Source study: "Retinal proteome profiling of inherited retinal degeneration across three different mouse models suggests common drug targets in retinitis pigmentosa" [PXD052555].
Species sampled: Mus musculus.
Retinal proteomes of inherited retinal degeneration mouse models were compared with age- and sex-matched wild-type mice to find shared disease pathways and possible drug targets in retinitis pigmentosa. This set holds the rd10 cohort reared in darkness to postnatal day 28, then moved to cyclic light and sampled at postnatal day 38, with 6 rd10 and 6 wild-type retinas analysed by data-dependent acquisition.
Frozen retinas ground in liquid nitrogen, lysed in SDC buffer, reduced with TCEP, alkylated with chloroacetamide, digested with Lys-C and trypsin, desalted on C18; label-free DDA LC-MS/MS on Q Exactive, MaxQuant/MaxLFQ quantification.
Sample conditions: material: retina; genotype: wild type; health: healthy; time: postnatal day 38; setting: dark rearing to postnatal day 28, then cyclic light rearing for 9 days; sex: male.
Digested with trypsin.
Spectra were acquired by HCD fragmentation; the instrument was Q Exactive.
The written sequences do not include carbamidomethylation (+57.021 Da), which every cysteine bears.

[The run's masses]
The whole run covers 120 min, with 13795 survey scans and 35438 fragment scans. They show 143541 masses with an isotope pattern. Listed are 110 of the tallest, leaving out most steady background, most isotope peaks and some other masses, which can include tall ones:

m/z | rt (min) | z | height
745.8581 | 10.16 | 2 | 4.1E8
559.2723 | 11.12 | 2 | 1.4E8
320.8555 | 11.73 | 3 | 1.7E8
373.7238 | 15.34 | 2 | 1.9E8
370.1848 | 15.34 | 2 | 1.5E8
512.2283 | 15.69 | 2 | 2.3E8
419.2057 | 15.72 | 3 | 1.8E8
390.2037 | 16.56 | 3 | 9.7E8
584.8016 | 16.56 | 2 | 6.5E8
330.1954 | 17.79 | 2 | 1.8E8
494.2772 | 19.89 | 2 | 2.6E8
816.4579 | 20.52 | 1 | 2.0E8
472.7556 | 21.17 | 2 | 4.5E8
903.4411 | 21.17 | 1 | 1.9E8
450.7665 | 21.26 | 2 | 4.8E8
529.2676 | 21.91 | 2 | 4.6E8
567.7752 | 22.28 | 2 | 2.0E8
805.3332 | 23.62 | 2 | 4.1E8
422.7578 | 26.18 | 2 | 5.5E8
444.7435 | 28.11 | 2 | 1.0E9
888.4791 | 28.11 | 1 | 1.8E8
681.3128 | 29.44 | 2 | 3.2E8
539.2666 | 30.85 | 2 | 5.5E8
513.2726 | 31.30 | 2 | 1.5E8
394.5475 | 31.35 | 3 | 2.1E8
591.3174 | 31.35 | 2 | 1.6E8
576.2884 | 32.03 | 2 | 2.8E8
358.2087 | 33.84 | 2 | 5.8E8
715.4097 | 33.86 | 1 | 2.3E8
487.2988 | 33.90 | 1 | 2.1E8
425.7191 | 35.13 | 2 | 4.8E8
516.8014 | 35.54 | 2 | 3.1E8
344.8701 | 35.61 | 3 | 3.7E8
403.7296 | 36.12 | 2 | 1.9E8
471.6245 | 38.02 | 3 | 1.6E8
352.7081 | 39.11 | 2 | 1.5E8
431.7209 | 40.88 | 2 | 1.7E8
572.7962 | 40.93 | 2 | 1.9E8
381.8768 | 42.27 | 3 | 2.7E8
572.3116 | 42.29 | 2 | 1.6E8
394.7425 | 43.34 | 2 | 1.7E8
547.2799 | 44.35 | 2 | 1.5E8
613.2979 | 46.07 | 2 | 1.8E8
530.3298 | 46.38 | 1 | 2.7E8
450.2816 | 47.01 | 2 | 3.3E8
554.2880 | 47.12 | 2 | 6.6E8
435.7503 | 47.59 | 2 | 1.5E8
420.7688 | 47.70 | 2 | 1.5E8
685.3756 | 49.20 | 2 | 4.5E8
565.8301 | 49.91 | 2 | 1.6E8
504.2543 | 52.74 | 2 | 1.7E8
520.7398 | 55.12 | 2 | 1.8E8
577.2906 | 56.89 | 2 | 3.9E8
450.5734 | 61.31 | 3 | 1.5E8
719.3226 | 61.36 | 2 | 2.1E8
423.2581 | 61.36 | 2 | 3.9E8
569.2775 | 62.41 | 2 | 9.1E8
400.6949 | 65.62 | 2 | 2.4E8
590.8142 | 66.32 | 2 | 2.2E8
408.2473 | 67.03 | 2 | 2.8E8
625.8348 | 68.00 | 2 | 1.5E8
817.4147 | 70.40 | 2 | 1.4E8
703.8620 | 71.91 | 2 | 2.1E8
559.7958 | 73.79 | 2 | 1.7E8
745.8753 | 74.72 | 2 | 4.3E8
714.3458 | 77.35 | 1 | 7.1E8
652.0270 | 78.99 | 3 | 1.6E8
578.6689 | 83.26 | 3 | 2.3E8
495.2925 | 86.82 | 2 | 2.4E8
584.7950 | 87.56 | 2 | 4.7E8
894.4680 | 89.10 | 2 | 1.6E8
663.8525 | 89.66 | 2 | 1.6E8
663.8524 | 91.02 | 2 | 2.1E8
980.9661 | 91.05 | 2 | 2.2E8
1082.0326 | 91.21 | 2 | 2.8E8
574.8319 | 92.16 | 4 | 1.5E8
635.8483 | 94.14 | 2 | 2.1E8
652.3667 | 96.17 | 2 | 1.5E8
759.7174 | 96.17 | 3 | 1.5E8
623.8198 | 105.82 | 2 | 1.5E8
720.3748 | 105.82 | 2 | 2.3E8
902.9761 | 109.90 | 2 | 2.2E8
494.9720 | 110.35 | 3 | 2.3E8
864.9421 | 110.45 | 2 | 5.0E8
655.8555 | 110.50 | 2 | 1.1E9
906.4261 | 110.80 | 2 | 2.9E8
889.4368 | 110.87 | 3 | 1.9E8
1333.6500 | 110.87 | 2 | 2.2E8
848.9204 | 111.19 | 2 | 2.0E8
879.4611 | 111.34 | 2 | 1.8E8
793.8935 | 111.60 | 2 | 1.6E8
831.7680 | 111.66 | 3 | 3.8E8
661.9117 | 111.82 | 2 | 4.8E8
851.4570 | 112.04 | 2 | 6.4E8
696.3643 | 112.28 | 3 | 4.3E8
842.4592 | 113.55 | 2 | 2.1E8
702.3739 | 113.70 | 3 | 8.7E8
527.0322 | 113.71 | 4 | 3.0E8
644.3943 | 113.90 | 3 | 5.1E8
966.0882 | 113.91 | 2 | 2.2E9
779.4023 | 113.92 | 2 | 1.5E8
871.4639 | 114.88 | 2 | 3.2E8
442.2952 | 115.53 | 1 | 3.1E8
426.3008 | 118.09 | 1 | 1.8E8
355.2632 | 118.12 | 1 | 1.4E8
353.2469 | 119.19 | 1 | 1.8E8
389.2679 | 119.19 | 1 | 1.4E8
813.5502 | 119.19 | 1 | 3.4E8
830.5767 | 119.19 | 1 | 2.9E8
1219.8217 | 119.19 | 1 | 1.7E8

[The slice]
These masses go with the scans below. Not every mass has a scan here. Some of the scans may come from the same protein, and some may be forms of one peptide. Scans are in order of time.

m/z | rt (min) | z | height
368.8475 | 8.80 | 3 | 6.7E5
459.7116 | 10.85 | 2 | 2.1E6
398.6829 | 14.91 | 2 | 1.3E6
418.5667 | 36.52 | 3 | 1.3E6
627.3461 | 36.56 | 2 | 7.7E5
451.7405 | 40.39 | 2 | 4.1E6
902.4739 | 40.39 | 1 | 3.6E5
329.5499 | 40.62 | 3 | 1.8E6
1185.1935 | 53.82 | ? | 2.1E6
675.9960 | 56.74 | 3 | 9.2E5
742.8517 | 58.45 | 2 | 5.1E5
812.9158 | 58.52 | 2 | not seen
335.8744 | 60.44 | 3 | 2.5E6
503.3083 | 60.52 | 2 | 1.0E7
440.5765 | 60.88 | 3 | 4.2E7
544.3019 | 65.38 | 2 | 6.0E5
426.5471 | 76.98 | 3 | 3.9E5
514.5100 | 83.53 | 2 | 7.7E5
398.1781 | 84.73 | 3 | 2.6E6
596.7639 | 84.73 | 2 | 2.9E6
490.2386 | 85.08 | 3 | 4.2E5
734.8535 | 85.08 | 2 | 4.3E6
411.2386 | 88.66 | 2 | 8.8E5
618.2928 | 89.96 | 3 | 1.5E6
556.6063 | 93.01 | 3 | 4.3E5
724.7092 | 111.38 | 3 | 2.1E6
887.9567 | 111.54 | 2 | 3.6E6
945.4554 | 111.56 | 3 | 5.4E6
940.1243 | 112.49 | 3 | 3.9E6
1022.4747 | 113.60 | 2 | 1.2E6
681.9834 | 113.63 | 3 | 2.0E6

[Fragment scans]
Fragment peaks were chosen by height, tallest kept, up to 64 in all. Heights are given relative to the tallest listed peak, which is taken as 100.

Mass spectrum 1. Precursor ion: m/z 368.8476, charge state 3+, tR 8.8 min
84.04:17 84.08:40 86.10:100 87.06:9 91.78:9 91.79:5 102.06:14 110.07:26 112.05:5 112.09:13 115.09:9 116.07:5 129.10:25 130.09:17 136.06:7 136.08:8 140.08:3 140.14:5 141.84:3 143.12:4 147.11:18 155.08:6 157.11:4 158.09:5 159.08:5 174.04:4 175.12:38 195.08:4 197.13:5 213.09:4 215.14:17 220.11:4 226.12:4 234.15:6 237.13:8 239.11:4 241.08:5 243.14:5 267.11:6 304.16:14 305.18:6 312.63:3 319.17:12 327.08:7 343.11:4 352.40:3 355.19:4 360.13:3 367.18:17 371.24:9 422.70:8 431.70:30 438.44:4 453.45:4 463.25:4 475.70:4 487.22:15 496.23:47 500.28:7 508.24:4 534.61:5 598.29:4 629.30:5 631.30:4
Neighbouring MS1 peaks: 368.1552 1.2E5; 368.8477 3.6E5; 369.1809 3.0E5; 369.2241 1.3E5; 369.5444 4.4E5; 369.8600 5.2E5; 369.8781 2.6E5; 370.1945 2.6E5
Proposed sequence: LEESGREER (prob. 98%)
Protein: Kinesin-like protein KIF21A (Kif21a, Q9QXL2)
Marked peaks:
imm L/I 86.10
y8 2+ 496.23
y1 175.12
y7 2+ 431.70
imm E-H2O 84.04
y6 2+ 367.18
a2 215.14
y8-H2O 2+ 487.22
y2 304.16
imm E 102.06
imm R-NH3 112.09
y7-H2O 2+ 422.70
y1-NH3 158.09
b2 243.14
y5-NH3 629.30
y1-H2O 157.11

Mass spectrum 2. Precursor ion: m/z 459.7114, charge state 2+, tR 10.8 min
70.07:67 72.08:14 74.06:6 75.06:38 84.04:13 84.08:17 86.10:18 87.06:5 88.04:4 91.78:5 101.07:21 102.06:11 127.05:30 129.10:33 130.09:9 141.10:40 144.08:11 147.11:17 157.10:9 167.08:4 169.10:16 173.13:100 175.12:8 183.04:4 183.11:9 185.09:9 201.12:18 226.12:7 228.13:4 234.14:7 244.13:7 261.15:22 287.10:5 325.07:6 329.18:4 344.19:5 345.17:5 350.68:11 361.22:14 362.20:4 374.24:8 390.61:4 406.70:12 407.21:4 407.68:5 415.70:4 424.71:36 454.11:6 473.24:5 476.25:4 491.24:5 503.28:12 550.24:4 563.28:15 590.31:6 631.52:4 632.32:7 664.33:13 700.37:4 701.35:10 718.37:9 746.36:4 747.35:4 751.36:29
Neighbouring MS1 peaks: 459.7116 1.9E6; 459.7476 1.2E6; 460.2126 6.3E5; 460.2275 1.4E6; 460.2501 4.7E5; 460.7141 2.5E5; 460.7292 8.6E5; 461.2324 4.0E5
Proposed sequence: DNGEELNK (prob. 90%)
Protein: Oxygen-regulated protein 1 (Rp1, P56716)
Marked peaks:
y1-H2O 129.10
y2 261.15
imm L/I 86.10
y1 147.11
imm K-NH3 84.08
imm E-H2O 84.04
y4 503.28
imm E 102.06
y1-NH3 130.09
y3 374.24
y5 632.32
y2-NH3 244.13
b3 287.10
imm N 87.06
a1 88.04
Looks chimeric with: TVQVEQSK, 2+, precursor 459.75. Ions: b2 201.12, y2 234.14, b3 329.18, y3 362.20, y4 491.24, y5 590.31, y6 718.37

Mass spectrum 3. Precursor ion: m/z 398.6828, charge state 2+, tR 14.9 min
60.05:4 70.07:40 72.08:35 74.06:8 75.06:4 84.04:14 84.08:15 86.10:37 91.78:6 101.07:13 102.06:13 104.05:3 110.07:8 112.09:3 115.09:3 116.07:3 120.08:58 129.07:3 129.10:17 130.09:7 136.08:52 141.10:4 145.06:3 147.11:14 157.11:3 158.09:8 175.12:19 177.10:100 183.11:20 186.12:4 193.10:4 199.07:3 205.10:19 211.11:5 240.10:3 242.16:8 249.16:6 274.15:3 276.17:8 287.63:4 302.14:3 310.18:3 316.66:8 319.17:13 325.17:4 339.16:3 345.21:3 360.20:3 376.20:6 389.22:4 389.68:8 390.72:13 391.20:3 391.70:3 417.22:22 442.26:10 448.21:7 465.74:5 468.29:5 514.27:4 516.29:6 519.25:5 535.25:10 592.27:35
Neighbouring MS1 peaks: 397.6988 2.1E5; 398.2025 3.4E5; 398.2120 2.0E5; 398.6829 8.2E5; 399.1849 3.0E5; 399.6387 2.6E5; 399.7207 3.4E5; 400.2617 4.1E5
Proposed sequence: GFGSEGSR (prob. 99%)
Protein: a variant or close relative of RNA-binding protein 8A (Rbm8a, Q9CWZ3)
Marked peaks:
a2 177.10
imm F 120.08
y6 592.27
y1 175.12
b2 205.10
imm E-H2O 84.04
y3 319.17
imm E 102.06
y5 535.25
y1-NH3 158.09
precursor-H2O 2+ 389.68
y4 448.21
imm S 60.05
y6-H2O 2+ 287.63
imm R-NH3 112.09
y1-H2O 157.11
y3-NH3 302.14

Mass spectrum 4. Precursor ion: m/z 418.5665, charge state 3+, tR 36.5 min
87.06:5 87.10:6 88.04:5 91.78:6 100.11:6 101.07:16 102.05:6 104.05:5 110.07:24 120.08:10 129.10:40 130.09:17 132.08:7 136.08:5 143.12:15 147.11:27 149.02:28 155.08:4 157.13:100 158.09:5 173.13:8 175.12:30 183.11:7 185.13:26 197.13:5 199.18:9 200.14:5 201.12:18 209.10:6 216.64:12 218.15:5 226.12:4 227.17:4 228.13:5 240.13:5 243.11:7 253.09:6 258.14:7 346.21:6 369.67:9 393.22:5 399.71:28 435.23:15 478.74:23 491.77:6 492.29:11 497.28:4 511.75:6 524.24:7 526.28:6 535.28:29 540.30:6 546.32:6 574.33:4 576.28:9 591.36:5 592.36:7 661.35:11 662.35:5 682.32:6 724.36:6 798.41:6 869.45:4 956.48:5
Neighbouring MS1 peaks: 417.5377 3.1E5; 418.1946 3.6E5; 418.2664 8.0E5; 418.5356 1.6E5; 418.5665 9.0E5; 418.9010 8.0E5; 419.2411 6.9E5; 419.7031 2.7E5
Proposed sequence: ALLSAHDTVAQK (prob. 99%)
Protein: MAGUK p55 subfamily member 4 (Mpp4, Q6P7F1)
Marked peaks:
a2 157.13
y1-H2O 129.10
y10 2+ 535.28
y7 2+ 399.71
y1 147.11
b2 185.13
imm H 110.07
y9 2+ 478.74
int(LS) 201.12
y1-NH3 130.09
imm Q 101.07
y8 2+ 435.23
y6 661.35
int(LL-CO) 199.18
int(LS-CO) 173.13
y2-NH3 258.14
int(LS-H2O) 183.11
y3 346.21
y10-H2O 2+ 526.28
y7 798.41
y5 546.32
int(AH) 209.10
int(HD) 253.09
imm D 88.04
y9 956.48
y8 869.45
int(LL) 227.17

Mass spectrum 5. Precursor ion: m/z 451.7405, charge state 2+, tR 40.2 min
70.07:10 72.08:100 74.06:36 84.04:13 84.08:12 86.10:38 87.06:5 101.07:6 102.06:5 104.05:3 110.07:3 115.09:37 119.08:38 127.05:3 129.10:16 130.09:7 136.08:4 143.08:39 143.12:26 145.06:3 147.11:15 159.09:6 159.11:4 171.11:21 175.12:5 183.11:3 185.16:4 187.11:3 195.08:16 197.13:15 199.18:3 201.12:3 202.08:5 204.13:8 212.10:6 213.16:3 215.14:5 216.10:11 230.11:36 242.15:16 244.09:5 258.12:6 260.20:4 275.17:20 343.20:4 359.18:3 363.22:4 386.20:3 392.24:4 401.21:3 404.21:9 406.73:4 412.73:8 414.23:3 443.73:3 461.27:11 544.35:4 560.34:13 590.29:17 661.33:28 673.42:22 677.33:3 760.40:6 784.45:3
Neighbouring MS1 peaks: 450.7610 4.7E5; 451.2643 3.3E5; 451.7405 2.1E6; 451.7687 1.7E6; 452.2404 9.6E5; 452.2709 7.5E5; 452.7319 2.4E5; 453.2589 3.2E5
Proposed sequence: AAVAWEAGK (prob. 90%)
Marked peaks:
imm V 72.08
b2 143.08
a2 115.09
y6 661.33
int(AV-CO) 143.12
int(AV) 171.11
y3 275.17
y5 590.29
y1-H2O 129.10
b3 242.15
y1 147.11
imm E-H2O 84.04
imm K-NH3 84.08
y4 404.21
y2 204.13
y1-NH3 130.09
y7 760.40
imm W 159.09
int(AW) 258.12
imm E 102.06
y2-NH3 187.11
y4-H2O 386.20
Looks chimeric with: TQLVSNLK, 2+, precursor 451.77. Ions: b2 230.11, y2 260.20, b3 343.20, y4 461.27, y5 560.34, y6 673.42

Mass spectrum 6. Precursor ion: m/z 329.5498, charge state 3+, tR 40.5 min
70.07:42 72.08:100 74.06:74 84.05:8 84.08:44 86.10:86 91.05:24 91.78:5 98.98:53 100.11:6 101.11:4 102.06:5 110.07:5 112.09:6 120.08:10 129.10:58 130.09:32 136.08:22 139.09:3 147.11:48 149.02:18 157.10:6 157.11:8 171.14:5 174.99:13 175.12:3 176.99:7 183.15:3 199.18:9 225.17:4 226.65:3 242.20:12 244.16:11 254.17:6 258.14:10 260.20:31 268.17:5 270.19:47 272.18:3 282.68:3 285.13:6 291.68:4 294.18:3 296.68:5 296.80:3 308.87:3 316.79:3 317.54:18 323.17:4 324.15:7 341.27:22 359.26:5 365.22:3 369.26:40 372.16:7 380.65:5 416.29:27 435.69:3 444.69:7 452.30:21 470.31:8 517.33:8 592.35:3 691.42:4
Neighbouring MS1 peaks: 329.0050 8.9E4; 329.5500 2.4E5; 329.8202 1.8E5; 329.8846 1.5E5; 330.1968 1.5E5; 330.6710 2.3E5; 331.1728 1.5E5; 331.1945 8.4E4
Proposed sequence: RLVTTGVLK (prob. 99%)
Protein: Histone H1.0 (H1-0, P10922)
Marked peaks:
imm V 72.08
imm L/I 86.10
y1 2+ 74.06
y1-H2O 129.10
y1 147.11
b2 270.19
imm K-NH3 84.08
b3 369.26
y1-NH3 130.09
y2 260.20
y4 416.29
a3 341.27
b4-H2O 452.30
a2 242.20
int(TGV) 258.14
y5 517.33
b4 470.31
imm R-NH3 112.09
int(GV) 157.10
y3 359.26
imm K 101.11
b4-H2O 2+ 226.65

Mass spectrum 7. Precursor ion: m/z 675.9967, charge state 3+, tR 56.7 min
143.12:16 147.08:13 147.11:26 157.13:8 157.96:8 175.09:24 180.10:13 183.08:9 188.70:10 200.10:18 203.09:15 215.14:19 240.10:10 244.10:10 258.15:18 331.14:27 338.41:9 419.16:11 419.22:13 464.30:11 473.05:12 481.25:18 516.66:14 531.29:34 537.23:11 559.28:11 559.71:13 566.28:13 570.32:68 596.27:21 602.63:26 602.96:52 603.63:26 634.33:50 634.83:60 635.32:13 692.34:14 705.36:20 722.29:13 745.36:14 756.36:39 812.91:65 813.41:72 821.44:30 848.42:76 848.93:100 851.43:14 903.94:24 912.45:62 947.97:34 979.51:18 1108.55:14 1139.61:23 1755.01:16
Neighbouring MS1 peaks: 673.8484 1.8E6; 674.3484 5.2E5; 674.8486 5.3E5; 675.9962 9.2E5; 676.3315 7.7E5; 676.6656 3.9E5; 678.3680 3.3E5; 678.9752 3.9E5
Proposed sequence: MAQALEDLRSQHDEQVR (prob. 90%)
Protein: Lamin-B2 (Lmnb2, P21619)
Marked peaks:
y14 2+ isotope 848.93
y14 2+ 848.42
y13 2+ isotope 813.41
y13 2+ 812.91
y15 2+ 912.45
y10 2+ isotope 634.83
y10 2+ 634.33
y12 2+ 756.36
y16 2+ 947.97
y4 531.29
b3 331.14
a2 175.09
y15-NH3 2+ 903.94
b2 203.09

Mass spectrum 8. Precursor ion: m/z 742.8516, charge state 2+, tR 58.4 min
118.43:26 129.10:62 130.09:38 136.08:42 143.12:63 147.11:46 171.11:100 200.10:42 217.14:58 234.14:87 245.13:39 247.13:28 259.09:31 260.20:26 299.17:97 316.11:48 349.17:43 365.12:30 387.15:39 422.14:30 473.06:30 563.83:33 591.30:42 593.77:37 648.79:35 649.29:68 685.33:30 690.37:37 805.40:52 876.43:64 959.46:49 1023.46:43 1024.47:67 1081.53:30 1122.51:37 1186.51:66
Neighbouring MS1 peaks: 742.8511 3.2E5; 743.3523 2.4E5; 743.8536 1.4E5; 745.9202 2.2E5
Proposed sequence: VAQYM(ox)ADVLEDSK (prob. 99%)
Protein: V-type proton ATPase subunit C 1 (Atp6v1c1, Q9Z1G3)
Marked peaks:
b2 171.11
b3 299.17
y2 234.14
y11-NH3 2+ 649.29
y10 1186.51
y8 876.43
a2 143.12
y1-H2O 129.10
y7 805.40
y9-CH4SO 959.46
y1 147.11
y3 349.17
y9 1023.46
int(AQ) 200.10
imm Y 136.08
y5 591.30
y1-NH3 130.09
y10 2+ 593.77
y6 690.37
y11-H2O 2+ 648.79

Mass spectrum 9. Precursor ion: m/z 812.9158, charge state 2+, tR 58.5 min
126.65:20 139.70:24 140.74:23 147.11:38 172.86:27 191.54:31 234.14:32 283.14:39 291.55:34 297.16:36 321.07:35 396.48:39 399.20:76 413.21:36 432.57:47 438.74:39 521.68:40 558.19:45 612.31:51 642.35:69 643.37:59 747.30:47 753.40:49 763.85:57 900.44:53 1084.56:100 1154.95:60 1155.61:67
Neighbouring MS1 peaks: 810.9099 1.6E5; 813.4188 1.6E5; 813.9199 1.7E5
Proposed sequence: GAGAAAAAALEEPAAAGQK (prob. 90%)
Protein: Diacylglycerol kinase iota (Dgki, D3YWQ0)
Marked peaks:
y11 1084.56
b6 399.20
y7 642.35
y9 900.44
b9 612.31
y1 147.11

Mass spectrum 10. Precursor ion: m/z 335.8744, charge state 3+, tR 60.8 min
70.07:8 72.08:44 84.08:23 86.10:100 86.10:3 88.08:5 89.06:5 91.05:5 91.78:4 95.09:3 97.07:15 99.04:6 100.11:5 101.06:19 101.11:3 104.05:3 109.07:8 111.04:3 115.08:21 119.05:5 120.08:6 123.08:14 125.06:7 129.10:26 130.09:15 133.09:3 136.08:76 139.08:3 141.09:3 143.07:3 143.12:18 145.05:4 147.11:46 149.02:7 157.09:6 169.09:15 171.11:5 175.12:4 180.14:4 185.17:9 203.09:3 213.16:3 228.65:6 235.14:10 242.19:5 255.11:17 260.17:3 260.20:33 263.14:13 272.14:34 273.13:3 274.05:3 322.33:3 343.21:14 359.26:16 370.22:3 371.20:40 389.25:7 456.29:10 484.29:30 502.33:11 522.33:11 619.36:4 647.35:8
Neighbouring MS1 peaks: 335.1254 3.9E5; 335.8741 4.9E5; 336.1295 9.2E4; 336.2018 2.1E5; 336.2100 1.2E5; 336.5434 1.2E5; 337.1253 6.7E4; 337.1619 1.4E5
Proposed sequence: DRVLYVLK (prob. 99%)
Protein: Acyl carrier protein, mitochondrial (Ndufab1, Q9CR21)
Marked peaks:
imm L/I 86.10
imm Y 136.08
y1 147.11
imm V 72.08
b3 371.20
b2 272.14
y2 260.20
b4 484.29
y1-H2O 129.10
imm K-NH3 84.08
b2-NH3 255.11
y3 359.26
y1-NH3 130.09
a3 343.21
int(YV) 263.14
y4 522.33
int(YV-CO) 235.14
a4 456.29
int(VL-CO) 185.17
b5 647.35
y2-H2O 242.19
y3 2+ 180.14
a5 619.36
int(VL) 213.16
imm K 101.11

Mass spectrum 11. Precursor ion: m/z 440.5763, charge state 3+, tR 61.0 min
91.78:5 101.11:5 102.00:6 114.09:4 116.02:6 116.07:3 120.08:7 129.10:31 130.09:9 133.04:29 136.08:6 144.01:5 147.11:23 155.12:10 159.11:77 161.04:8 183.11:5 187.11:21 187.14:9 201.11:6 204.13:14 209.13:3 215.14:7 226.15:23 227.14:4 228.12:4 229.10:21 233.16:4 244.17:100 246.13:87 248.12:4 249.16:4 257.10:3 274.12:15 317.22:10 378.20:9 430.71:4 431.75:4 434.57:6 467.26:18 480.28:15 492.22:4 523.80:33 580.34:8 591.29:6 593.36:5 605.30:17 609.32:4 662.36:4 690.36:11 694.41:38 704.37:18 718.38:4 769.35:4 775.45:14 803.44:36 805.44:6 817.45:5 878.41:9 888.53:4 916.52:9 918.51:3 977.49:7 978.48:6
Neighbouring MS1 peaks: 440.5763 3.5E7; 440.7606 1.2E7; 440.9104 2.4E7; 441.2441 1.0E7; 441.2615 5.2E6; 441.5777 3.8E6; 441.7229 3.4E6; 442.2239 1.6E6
Proposed sequence: unidentified

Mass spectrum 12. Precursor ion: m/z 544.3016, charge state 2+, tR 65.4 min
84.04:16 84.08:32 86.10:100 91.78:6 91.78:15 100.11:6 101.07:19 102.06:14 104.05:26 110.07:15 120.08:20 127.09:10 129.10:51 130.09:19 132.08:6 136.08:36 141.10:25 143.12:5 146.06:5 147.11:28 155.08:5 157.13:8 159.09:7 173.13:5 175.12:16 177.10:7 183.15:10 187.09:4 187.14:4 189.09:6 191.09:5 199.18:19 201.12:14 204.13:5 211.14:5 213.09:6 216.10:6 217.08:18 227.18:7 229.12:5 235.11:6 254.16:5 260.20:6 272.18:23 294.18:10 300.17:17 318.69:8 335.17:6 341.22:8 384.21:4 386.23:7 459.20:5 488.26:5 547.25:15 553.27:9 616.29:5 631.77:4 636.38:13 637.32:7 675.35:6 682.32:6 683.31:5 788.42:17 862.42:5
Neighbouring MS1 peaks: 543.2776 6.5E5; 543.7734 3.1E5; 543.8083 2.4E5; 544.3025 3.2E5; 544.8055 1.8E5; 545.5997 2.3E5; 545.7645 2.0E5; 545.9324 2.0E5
Proposed sequence: LWLKPDMGK (prob. 99%)
Protein: Rabphilin-3A (Rph3a, P47708)
Marked peaks:
imm L/I 86.10
y1-H2O 129.10
imm K-NH3 84.08
y1 147.11
imm M 104.05
a2 272.18
y1-NH3 130.09
y7 788.42
b2 300.17
y5 547.25
imm W 159.09
y6 675.35
y3 335.17
y2 204.13

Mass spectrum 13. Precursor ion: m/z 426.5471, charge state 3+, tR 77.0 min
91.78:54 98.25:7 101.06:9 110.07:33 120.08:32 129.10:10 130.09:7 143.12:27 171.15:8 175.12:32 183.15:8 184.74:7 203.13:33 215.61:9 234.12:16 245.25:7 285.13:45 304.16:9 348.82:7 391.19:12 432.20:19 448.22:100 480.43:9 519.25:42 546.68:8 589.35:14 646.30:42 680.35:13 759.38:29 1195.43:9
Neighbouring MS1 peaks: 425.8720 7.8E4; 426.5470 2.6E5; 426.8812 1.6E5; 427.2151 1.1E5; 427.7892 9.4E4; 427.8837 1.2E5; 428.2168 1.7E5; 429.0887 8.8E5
Proposed sequence: FHFVDLAGSER (prob. 99%)
Protein: Kinesin-like protein KIF21A (Kif21a, Q9QXL2) (or a close relative)
Marked peaks:
y4 448.22
b2 285.13
b5 646.30
y5 519.25
imm H 110.07
y1 175.12
imm F 120.08
b6 759.38
b3 432.20
y3 391.19
y4-H2O 2+ 215.61
y2 304.16

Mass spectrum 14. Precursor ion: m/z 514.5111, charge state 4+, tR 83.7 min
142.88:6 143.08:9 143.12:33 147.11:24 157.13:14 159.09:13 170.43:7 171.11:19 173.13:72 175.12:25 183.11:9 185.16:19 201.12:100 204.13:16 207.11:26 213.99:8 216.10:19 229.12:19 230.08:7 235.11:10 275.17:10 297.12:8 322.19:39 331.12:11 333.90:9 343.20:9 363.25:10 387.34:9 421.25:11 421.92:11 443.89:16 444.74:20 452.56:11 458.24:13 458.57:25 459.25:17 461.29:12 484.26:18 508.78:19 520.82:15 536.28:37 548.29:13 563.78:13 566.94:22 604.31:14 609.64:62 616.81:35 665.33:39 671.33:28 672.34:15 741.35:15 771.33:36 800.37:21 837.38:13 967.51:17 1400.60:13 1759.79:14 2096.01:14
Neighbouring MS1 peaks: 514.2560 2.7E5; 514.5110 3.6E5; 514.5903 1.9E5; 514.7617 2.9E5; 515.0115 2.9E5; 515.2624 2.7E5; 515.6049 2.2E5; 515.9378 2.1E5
Proposed sequence: no reliable match

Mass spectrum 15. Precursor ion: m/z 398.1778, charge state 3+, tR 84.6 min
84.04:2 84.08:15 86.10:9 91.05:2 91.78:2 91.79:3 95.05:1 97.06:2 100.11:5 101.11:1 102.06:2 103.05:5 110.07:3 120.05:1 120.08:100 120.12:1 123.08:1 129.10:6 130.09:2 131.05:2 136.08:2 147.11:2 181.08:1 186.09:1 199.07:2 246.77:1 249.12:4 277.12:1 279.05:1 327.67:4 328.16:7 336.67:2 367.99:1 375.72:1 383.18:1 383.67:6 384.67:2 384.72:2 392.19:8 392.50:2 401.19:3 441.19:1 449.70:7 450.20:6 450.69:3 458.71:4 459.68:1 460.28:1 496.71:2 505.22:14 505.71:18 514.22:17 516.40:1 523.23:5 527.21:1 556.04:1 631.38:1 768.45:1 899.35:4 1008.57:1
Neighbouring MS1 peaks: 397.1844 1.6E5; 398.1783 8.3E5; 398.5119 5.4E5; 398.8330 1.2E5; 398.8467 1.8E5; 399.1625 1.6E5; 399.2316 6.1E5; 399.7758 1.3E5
Proposed sequence: FEDENFILK plus a calcium ion in place of two protons (+37.947 Da), site not determined (prob. 90%)
Protein: Peptidyl-prolyl cis-trans isomerase A (Ppia, P17742)
Marked peaks:
imm F 120.08
y8-H2O 2+ 514.22
imm K-NH3 84.08
imm L/I 86.10
y6-H2O 2+ 392.19
y7-H2O 2+ 449.70
y1-H2O 129.10
y7-NH3 2+ 450.20
y8 2+ 523.23
y7 2+ 458.71
a2 249.12
y6 2+ 401.19
y1 147.11
imm E-H2O 84.04
imm E 102.06
y1-NH3 130.09
precursor-NH3 3+ 392.50
b2 277.12
imm K 101.11

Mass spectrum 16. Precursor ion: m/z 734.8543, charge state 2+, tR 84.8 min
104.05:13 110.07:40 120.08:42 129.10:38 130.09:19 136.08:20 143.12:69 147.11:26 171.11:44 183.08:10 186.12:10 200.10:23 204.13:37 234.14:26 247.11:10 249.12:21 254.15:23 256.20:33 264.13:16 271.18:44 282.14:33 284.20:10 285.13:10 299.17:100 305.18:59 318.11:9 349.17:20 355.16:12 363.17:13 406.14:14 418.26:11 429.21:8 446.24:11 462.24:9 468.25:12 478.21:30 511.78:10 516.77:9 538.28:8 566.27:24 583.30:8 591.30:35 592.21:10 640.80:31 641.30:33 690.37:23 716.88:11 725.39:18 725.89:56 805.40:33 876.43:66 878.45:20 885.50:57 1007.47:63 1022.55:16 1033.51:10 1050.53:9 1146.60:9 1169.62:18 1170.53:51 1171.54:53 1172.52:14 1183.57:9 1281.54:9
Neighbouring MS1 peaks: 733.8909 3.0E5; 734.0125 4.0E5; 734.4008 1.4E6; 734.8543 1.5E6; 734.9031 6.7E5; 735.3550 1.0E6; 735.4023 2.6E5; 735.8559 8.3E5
Relative to scan 8, the neutral mass is about 15.99 Da lighter. Shared peaks include scan 8's b3, y1, y2, y3, y5, y6, y7 and y8. Moved by the same mass: that scan's y9 to 1007.47, y10 to 1170.53.
Proposed sequence: VAQYMADVLEDSK (prob. 99%)
Protein: V-type proton ATPase subunit C 1 (Atp6v1c1, Q9Z1G3)
Marked peaks:
b3 299.17
a2 143.12
y8 876.43
y9 1007.47
y10 isotope 1171.54
y10 1170.53
b2 171.11
a3 271.18
y1-H2O 129.10
y5 591.30
y11-NH3 2+ 641.30
b3-NH3 282.14
y7 805.40
y11-H2O 2+ 640.80
y4 478.21
y2 234.14
y1 147.11
y6 690.37
int(AQ) 200.10
imm Y 136.08
y3 349.17
y1-NH3 130.09
imm M 104.05
int(AQY) 363.17
b4 462.24
int(MAD) 318.11

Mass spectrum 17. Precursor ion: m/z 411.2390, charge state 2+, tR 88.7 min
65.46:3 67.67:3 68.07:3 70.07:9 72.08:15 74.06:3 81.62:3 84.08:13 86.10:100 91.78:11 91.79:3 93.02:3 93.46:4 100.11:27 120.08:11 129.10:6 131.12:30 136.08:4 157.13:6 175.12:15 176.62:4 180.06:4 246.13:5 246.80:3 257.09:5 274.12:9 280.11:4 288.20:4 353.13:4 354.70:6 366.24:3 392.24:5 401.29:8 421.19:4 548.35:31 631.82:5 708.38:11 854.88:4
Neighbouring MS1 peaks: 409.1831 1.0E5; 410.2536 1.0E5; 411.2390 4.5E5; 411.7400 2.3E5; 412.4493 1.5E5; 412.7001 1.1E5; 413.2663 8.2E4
Proposed sequence: MAAFLLR (prob. 85%)
Protein: Succinate dehydrogenase cytochrome b560 subunit, mitochondrial (Sdhc, Q9CZB0)
Marked peaks:
imm L/I 86.10
y4 548.35
y1 175.12
imm F 120.08
b3 274.12
y3 401.29
a3 246.13
y2 288.20
b4 421.19

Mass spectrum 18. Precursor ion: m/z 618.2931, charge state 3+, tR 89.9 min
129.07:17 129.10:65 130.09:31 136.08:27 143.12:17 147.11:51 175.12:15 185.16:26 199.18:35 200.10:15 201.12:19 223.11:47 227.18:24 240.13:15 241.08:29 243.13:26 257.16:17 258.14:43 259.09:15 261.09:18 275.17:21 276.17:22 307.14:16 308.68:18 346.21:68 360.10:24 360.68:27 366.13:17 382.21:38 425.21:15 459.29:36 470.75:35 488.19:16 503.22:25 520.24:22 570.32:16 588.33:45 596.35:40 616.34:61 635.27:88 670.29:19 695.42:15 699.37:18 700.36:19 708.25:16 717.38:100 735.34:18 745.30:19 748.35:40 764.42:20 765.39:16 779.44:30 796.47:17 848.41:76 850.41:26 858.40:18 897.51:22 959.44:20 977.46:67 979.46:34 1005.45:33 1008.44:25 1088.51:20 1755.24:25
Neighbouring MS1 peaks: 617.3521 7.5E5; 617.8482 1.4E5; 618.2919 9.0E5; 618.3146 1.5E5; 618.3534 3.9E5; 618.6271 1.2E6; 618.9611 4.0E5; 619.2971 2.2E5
Proposed sequence: FKDEDLQEMEELAQK (prob. 99%)
Protein: MAGUK p55 subfamily member 4 (Mpp4, Q6P7F1)
Marked peaks:
y6 717.38
b5 635.27
y7 848.41
y3 346.21
y8 977.46
y1-H2O 129.10
y1 147.11
y5 588.33
y2-NH3 258.14
b6 748.35
y4 459.29
b8 1005.45
y1-NH3 130.09
int(EE-H2O) 241.08
int(EL) 243.13
int(MEEL) 503.22
int(DED) 360.10
b4 520.24
b2 276.17
y2 275.17
y8-H2O 959.44
y6-NH3 700.36
int(EM) 261.09
b7-H2O 858.40
y6-H2O 699.37
y2-H2O 257.16
y5-H2O 570.32
int(AQ) 200.10
int(EE) 259.09

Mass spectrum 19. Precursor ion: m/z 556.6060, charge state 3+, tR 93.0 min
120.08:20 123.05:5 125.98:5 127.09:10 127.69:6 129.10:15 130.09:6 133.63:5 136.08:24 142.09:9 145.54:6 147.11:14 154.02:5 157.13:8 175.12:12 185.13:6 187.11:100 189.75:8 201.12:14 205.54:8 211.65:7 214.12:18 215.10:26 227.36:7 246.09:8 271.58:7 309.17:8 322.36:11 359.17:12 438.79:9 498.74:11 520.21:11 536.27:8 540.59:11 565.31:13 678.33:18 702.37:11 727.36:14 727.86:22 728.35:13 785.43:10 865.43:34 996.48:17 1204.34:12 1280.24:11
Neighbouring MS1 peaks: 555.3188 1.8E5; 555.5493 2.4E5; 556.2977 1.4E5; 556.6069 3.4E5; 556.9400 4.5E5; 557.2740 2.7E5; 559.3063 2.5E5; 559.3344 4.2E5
Proposed sequence: DVVNMLMYHDRFK (prob. 99%)
Protein: Glycogen phosphorylase, brain form (Pygb, Q8CI94)
Marked peaks:
a2 187.11
y6 865.43
b2 215.10
imm Y 136.08
y11 2+ isotope 727.86
imm F 120.08
int(VN) 214.12
y7 996.48
y1-H2O 129.10
y11 2+ 727.36
y1 147.11
y4 565.31
int(NML) 359.17
y5 702.37
y7 2+ 498.74
int(NM) 246.09
y1-NH3 130.09

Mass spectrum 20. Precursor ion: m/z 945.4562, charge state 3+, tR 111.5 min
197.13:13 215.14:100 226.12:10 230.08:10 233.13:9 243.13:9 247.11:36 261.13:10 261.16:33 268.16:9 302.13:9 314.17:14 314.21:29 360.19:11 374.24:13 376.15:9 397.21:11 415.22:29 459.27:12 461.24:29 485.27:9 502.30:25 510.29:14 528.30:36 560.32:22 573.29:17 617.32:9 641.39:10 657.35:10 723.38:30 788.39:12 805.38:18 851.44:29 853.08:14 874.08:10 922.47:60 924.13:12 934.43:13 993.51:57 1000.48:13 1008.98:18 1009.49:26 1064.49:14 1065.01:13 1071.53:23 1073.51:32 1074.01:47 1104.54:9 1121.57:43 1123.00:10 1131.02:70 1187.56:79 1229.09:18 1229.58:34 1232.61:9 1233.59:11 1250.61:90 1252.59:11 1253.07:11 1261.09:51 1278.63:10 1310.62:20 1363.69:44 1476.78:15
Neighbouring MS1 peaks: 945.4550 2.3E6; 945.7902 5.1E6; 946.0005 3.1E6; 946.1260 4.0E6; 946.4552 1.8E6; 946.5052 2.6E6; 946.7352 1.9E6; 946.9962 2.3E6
Proposed sequence: TLVM(ox)LDEQGEQLERIEEGMDQINK (prob. 99%)
Protein: Synaptosomal-associated protein 25 (Snap25, P60879)
Marked peaks:
b2 215.14
y20 2+ 1187.56
y19 2+ 1131.02
y21 2+ 1261.09
y18 2+ isotope 1074.01
y21-CH4SO 2+ isotope 1229.58
y2 261.16
y18 2+ 1073.51
b4 461.24
b3 314.21
y17 2+ isotope 1009.49
y4 502.30
y22 2+ 1310.62
y21-CH4SO 2+ 1229.09
y17 2+ 1008.98
y7 805.38
y18-H2O 2+ 1064.49
b2-H2O 197.13
y3 374.24
y17-NH3 2+ 1000.48
y8 934.43
precursor-CH4SO 3+ 924.13
int(LVM(ox)) 360.19
y22 3+ 874.08
y4-NH3 485.27
y5 617.32
int(M(ox)LD) 376.15

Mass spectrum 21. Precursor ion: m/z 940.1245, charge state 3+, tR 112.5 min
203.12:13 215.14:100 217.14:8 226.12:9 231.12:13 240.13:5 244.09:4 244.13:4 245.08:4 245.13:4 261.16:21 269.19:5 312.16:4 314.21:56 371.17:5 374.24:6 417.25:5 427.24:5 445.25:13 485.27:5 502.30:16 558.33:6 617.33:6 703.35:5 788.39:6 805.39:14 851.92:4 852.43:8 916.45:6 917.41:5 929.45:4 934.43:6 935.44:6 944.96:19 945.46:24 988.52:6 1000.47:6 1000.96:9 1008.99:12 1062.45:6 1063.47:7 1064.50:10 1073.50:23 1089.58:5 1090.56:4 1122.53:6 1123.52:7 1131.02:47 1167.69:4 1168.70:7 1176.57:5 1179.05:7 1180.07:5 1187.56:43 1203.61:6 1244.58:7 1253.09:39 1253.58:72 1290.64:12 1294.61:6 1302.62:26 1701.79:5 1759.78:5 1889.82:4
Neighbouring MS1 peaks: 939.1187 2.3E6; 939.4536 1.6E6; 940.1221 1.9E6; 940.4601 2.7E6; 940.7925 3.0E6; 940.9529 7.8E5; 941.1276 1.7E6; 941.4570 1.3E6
Relative to scan 20, the neutral mass is about 16.00 Da lighter. Shared peaks include scan 20's y4, y5, y7, y8, y17 2+, y18 2+, y19 2+ and y20 2+. Shifted by that mass, divided by the ion's charge: scan 20's b4 to 445.25, y22 2+ to 1302.62.
Proposed sequence: TLVMLDEQGEQLERIEEGMDQINK (prob. 99%)
Protein: Synaptosomal-associated protein 25 (Snap25, P60879)
Marked peaks:
b2 215.14
b3 314.21
y19 2+ 1131.02
y20 2+ 1187.56
y22 2+ 1302.62
y16 2+ isotope 945.46
y18 2+ 1073.50
y2 261.16
y16 2+ 944.96
y4 502.30
y7 805.39
b4 445.25
int(VM) 231.12
int(VM-CO) 203.12
y17 2+ 1008.99
y18-H2O 2+ 1064.50
y17-NH3 2+ isotope 1000.96
y14 2+ isotope 852.43
int(ML-CO) 217.14
y9 1063.47
y20-NH3 2+ 1179.05
b11 1244.58
y8 934.43
y17-NH3 2+ 1000.47
y15 2+ 916.45
b5 558.33
y3 374.24
y5 617.33
y4-NH3 485.27
b4-H2O 427.24
a4 417.25
y14 2+ 851.92
int(ML) 245.13
int(DE) 245.08
int(DQ) 244.09
y2-NH3 244.13

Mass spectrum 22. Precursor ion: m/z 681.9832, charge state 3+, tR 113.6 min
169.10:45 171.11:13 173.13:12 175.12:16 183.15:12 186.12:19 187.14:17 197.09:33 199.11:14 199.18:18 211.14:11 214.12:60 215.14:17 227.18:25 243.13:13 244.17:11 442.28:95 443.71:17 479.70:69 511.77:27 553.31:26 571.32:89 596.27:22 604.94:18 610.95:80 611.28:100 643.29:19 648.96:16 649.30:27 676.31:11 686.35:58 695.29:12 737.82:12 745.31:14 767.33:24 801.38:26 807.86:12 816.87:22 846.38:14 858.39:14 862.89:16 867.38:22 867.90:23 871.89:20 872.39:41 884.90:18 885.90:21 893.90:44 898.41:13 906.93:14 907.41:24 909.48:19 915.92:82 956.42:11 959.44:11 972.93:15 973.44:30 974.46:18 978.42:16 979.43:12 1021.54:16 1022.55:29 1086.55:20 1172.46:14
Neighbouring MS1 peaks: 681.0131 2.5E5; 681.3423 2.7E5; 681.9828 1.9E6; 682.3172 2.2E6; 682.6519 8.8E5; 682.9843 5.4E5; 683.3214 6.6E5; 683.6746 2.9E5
Proposed sequence: VNPTVFFDITADDEPLGR with a calcium ion in place of two protons (+37.947 Da) (unlocalised) (prob. 90%)
Protein: Peptidyl-prolyl cis-trans isomerase A (Ppia, P17742)
Marked peaks:
y16 3+ isotope 611.28
y4 442.28
y5 571.32
y16 2+ 915.92
y16 3+ 610.95
b2 214.12
y6 686.35
b2-NH3 197.09
y17 2+ isotope 973.44
y17 3+ isotope 649.30
y5-H2O 553.31
y7 801.38
y13 2+ 767.33
y16-NH3 2+ 907.41
y14 2+ 816.87
y15 2+ 867.38
y10 1086.55
a2 186.12
int(IT-CO) 187.14
int(IT) 215.14
y17 3+ 648.96
y1 175.12
y17 2+ 972.93
int(PT) 199.11
y15-H2O 2+ 858.39
y16-H2O 2+ 906.93
int(LG) 171.11
y14-H2O 2+ 807.86
int(PL-CO) 183.15
y9-NH3 956.42
precursor-NH3 3+ 676.31
int(PL) 211.14

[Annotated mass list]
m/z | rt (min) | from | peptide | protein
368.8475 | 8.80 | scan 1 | LEESGREER | Kif21a
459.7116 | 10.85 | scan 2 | DNGEELNK | Rp1
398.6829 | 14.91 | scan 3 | GFGSEGSR | a variant or close relative of Rbm8a
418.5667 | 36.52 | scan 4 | ALLSAHDTVAQK | Mpp4
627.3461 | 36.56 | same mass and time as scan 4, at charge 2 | ALLSAHDTVAQK | Mpp4
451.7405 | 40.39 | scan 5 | AAVAWEAGK | -
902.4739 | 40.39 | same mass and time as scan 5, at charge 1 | AAVAWEAGK | -
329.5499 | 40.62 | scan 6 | RLVTTGVLK | H1-0
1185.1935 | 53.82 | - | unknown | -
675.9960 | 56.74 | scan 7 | MAQALEDLRSQHDEQVR | Lmnb2
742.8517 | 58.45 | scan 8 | VAQYM(ox)ADVLEDSK | Atp6v1c1
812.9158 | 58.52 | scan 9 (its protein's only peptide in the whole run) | GAGAAAAAALEEPAAAGQK | Dgki (rests on one peptide)
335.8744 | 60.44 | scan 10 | DRVLYVLK | Ndufab1
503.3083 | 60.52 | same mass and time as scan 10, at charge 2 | DRVLYVLK | Ndufab1
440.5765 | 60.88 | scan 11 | unknown | -
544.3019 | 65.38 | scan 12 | LWLKPDMGK | Rph3a
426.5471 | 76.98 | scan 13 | FHFVDLAGSER | Kif21a (or a close relative)
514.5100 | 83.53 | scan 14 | unknown | -
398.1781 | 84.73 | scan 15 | FEDENFILK + a calcium ion in place of two protons (+37.947 Da) (site open) | Ppia
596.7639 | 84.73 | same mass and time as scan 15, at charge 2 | FEDENFILK with a calcium ion in place of two protons (+37.947 Da) (unlocalised) | Ppia
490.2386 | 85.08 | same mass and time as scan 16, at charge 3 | VAQYMADVLEDSK | Atp6v1c1
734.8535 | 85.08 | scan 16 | VAQYMADVLEDSK | Atp6v1c1
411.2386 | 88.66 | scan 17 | MAAFLLR | Sdhc
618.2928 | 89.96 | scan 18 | FKDEDLQEMEELAQK | Mpp4
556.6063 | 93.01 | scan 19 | DVVNMLMYHDRFK | Pygb
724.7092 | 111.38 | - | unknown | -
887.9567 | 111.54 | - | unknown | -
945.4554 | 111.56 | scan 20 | TLVM(ox)LDEQGEQLERIEEGMDQINK | Snap25
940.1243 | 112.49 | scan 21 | TLVMLDEQGEQLERIEEGMDQINK | Snap25
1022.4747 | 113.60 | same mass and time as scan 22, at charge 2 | VNPTVFFDITADDEPLGR with a calcium ion in place of two protons (+37.947 Da) (unlocalised) | Ppia
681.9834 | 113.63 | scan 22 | VNPTVFFDITADDEPLGR with a calcium ion in place of two protons (+37.947 Da) (unlocalised) | Ppia

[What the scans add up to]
- Scans 1 and 13: 2 peptides of Kinesin-like protein KIF21A (Kif21a, Q9QXL2). These scans cover residues 270-280 and 562-570 of its 1672 residues. 1 of the peptides could also come from a close relative.
- Scans 4 and 18: 2 peptides of MAGUK p55 subfamily member 4 (Mpp4, Q6P7F1). These scans cover residues 120-131 and 571-585 of its 635 residues.
- Scans 15 and 22: 2 peptides of Peptidyl-prolyl cis-trans isomerase A (Ppia, P17742). These scans cover residues 2-19 and 83-91 of its 164 residues.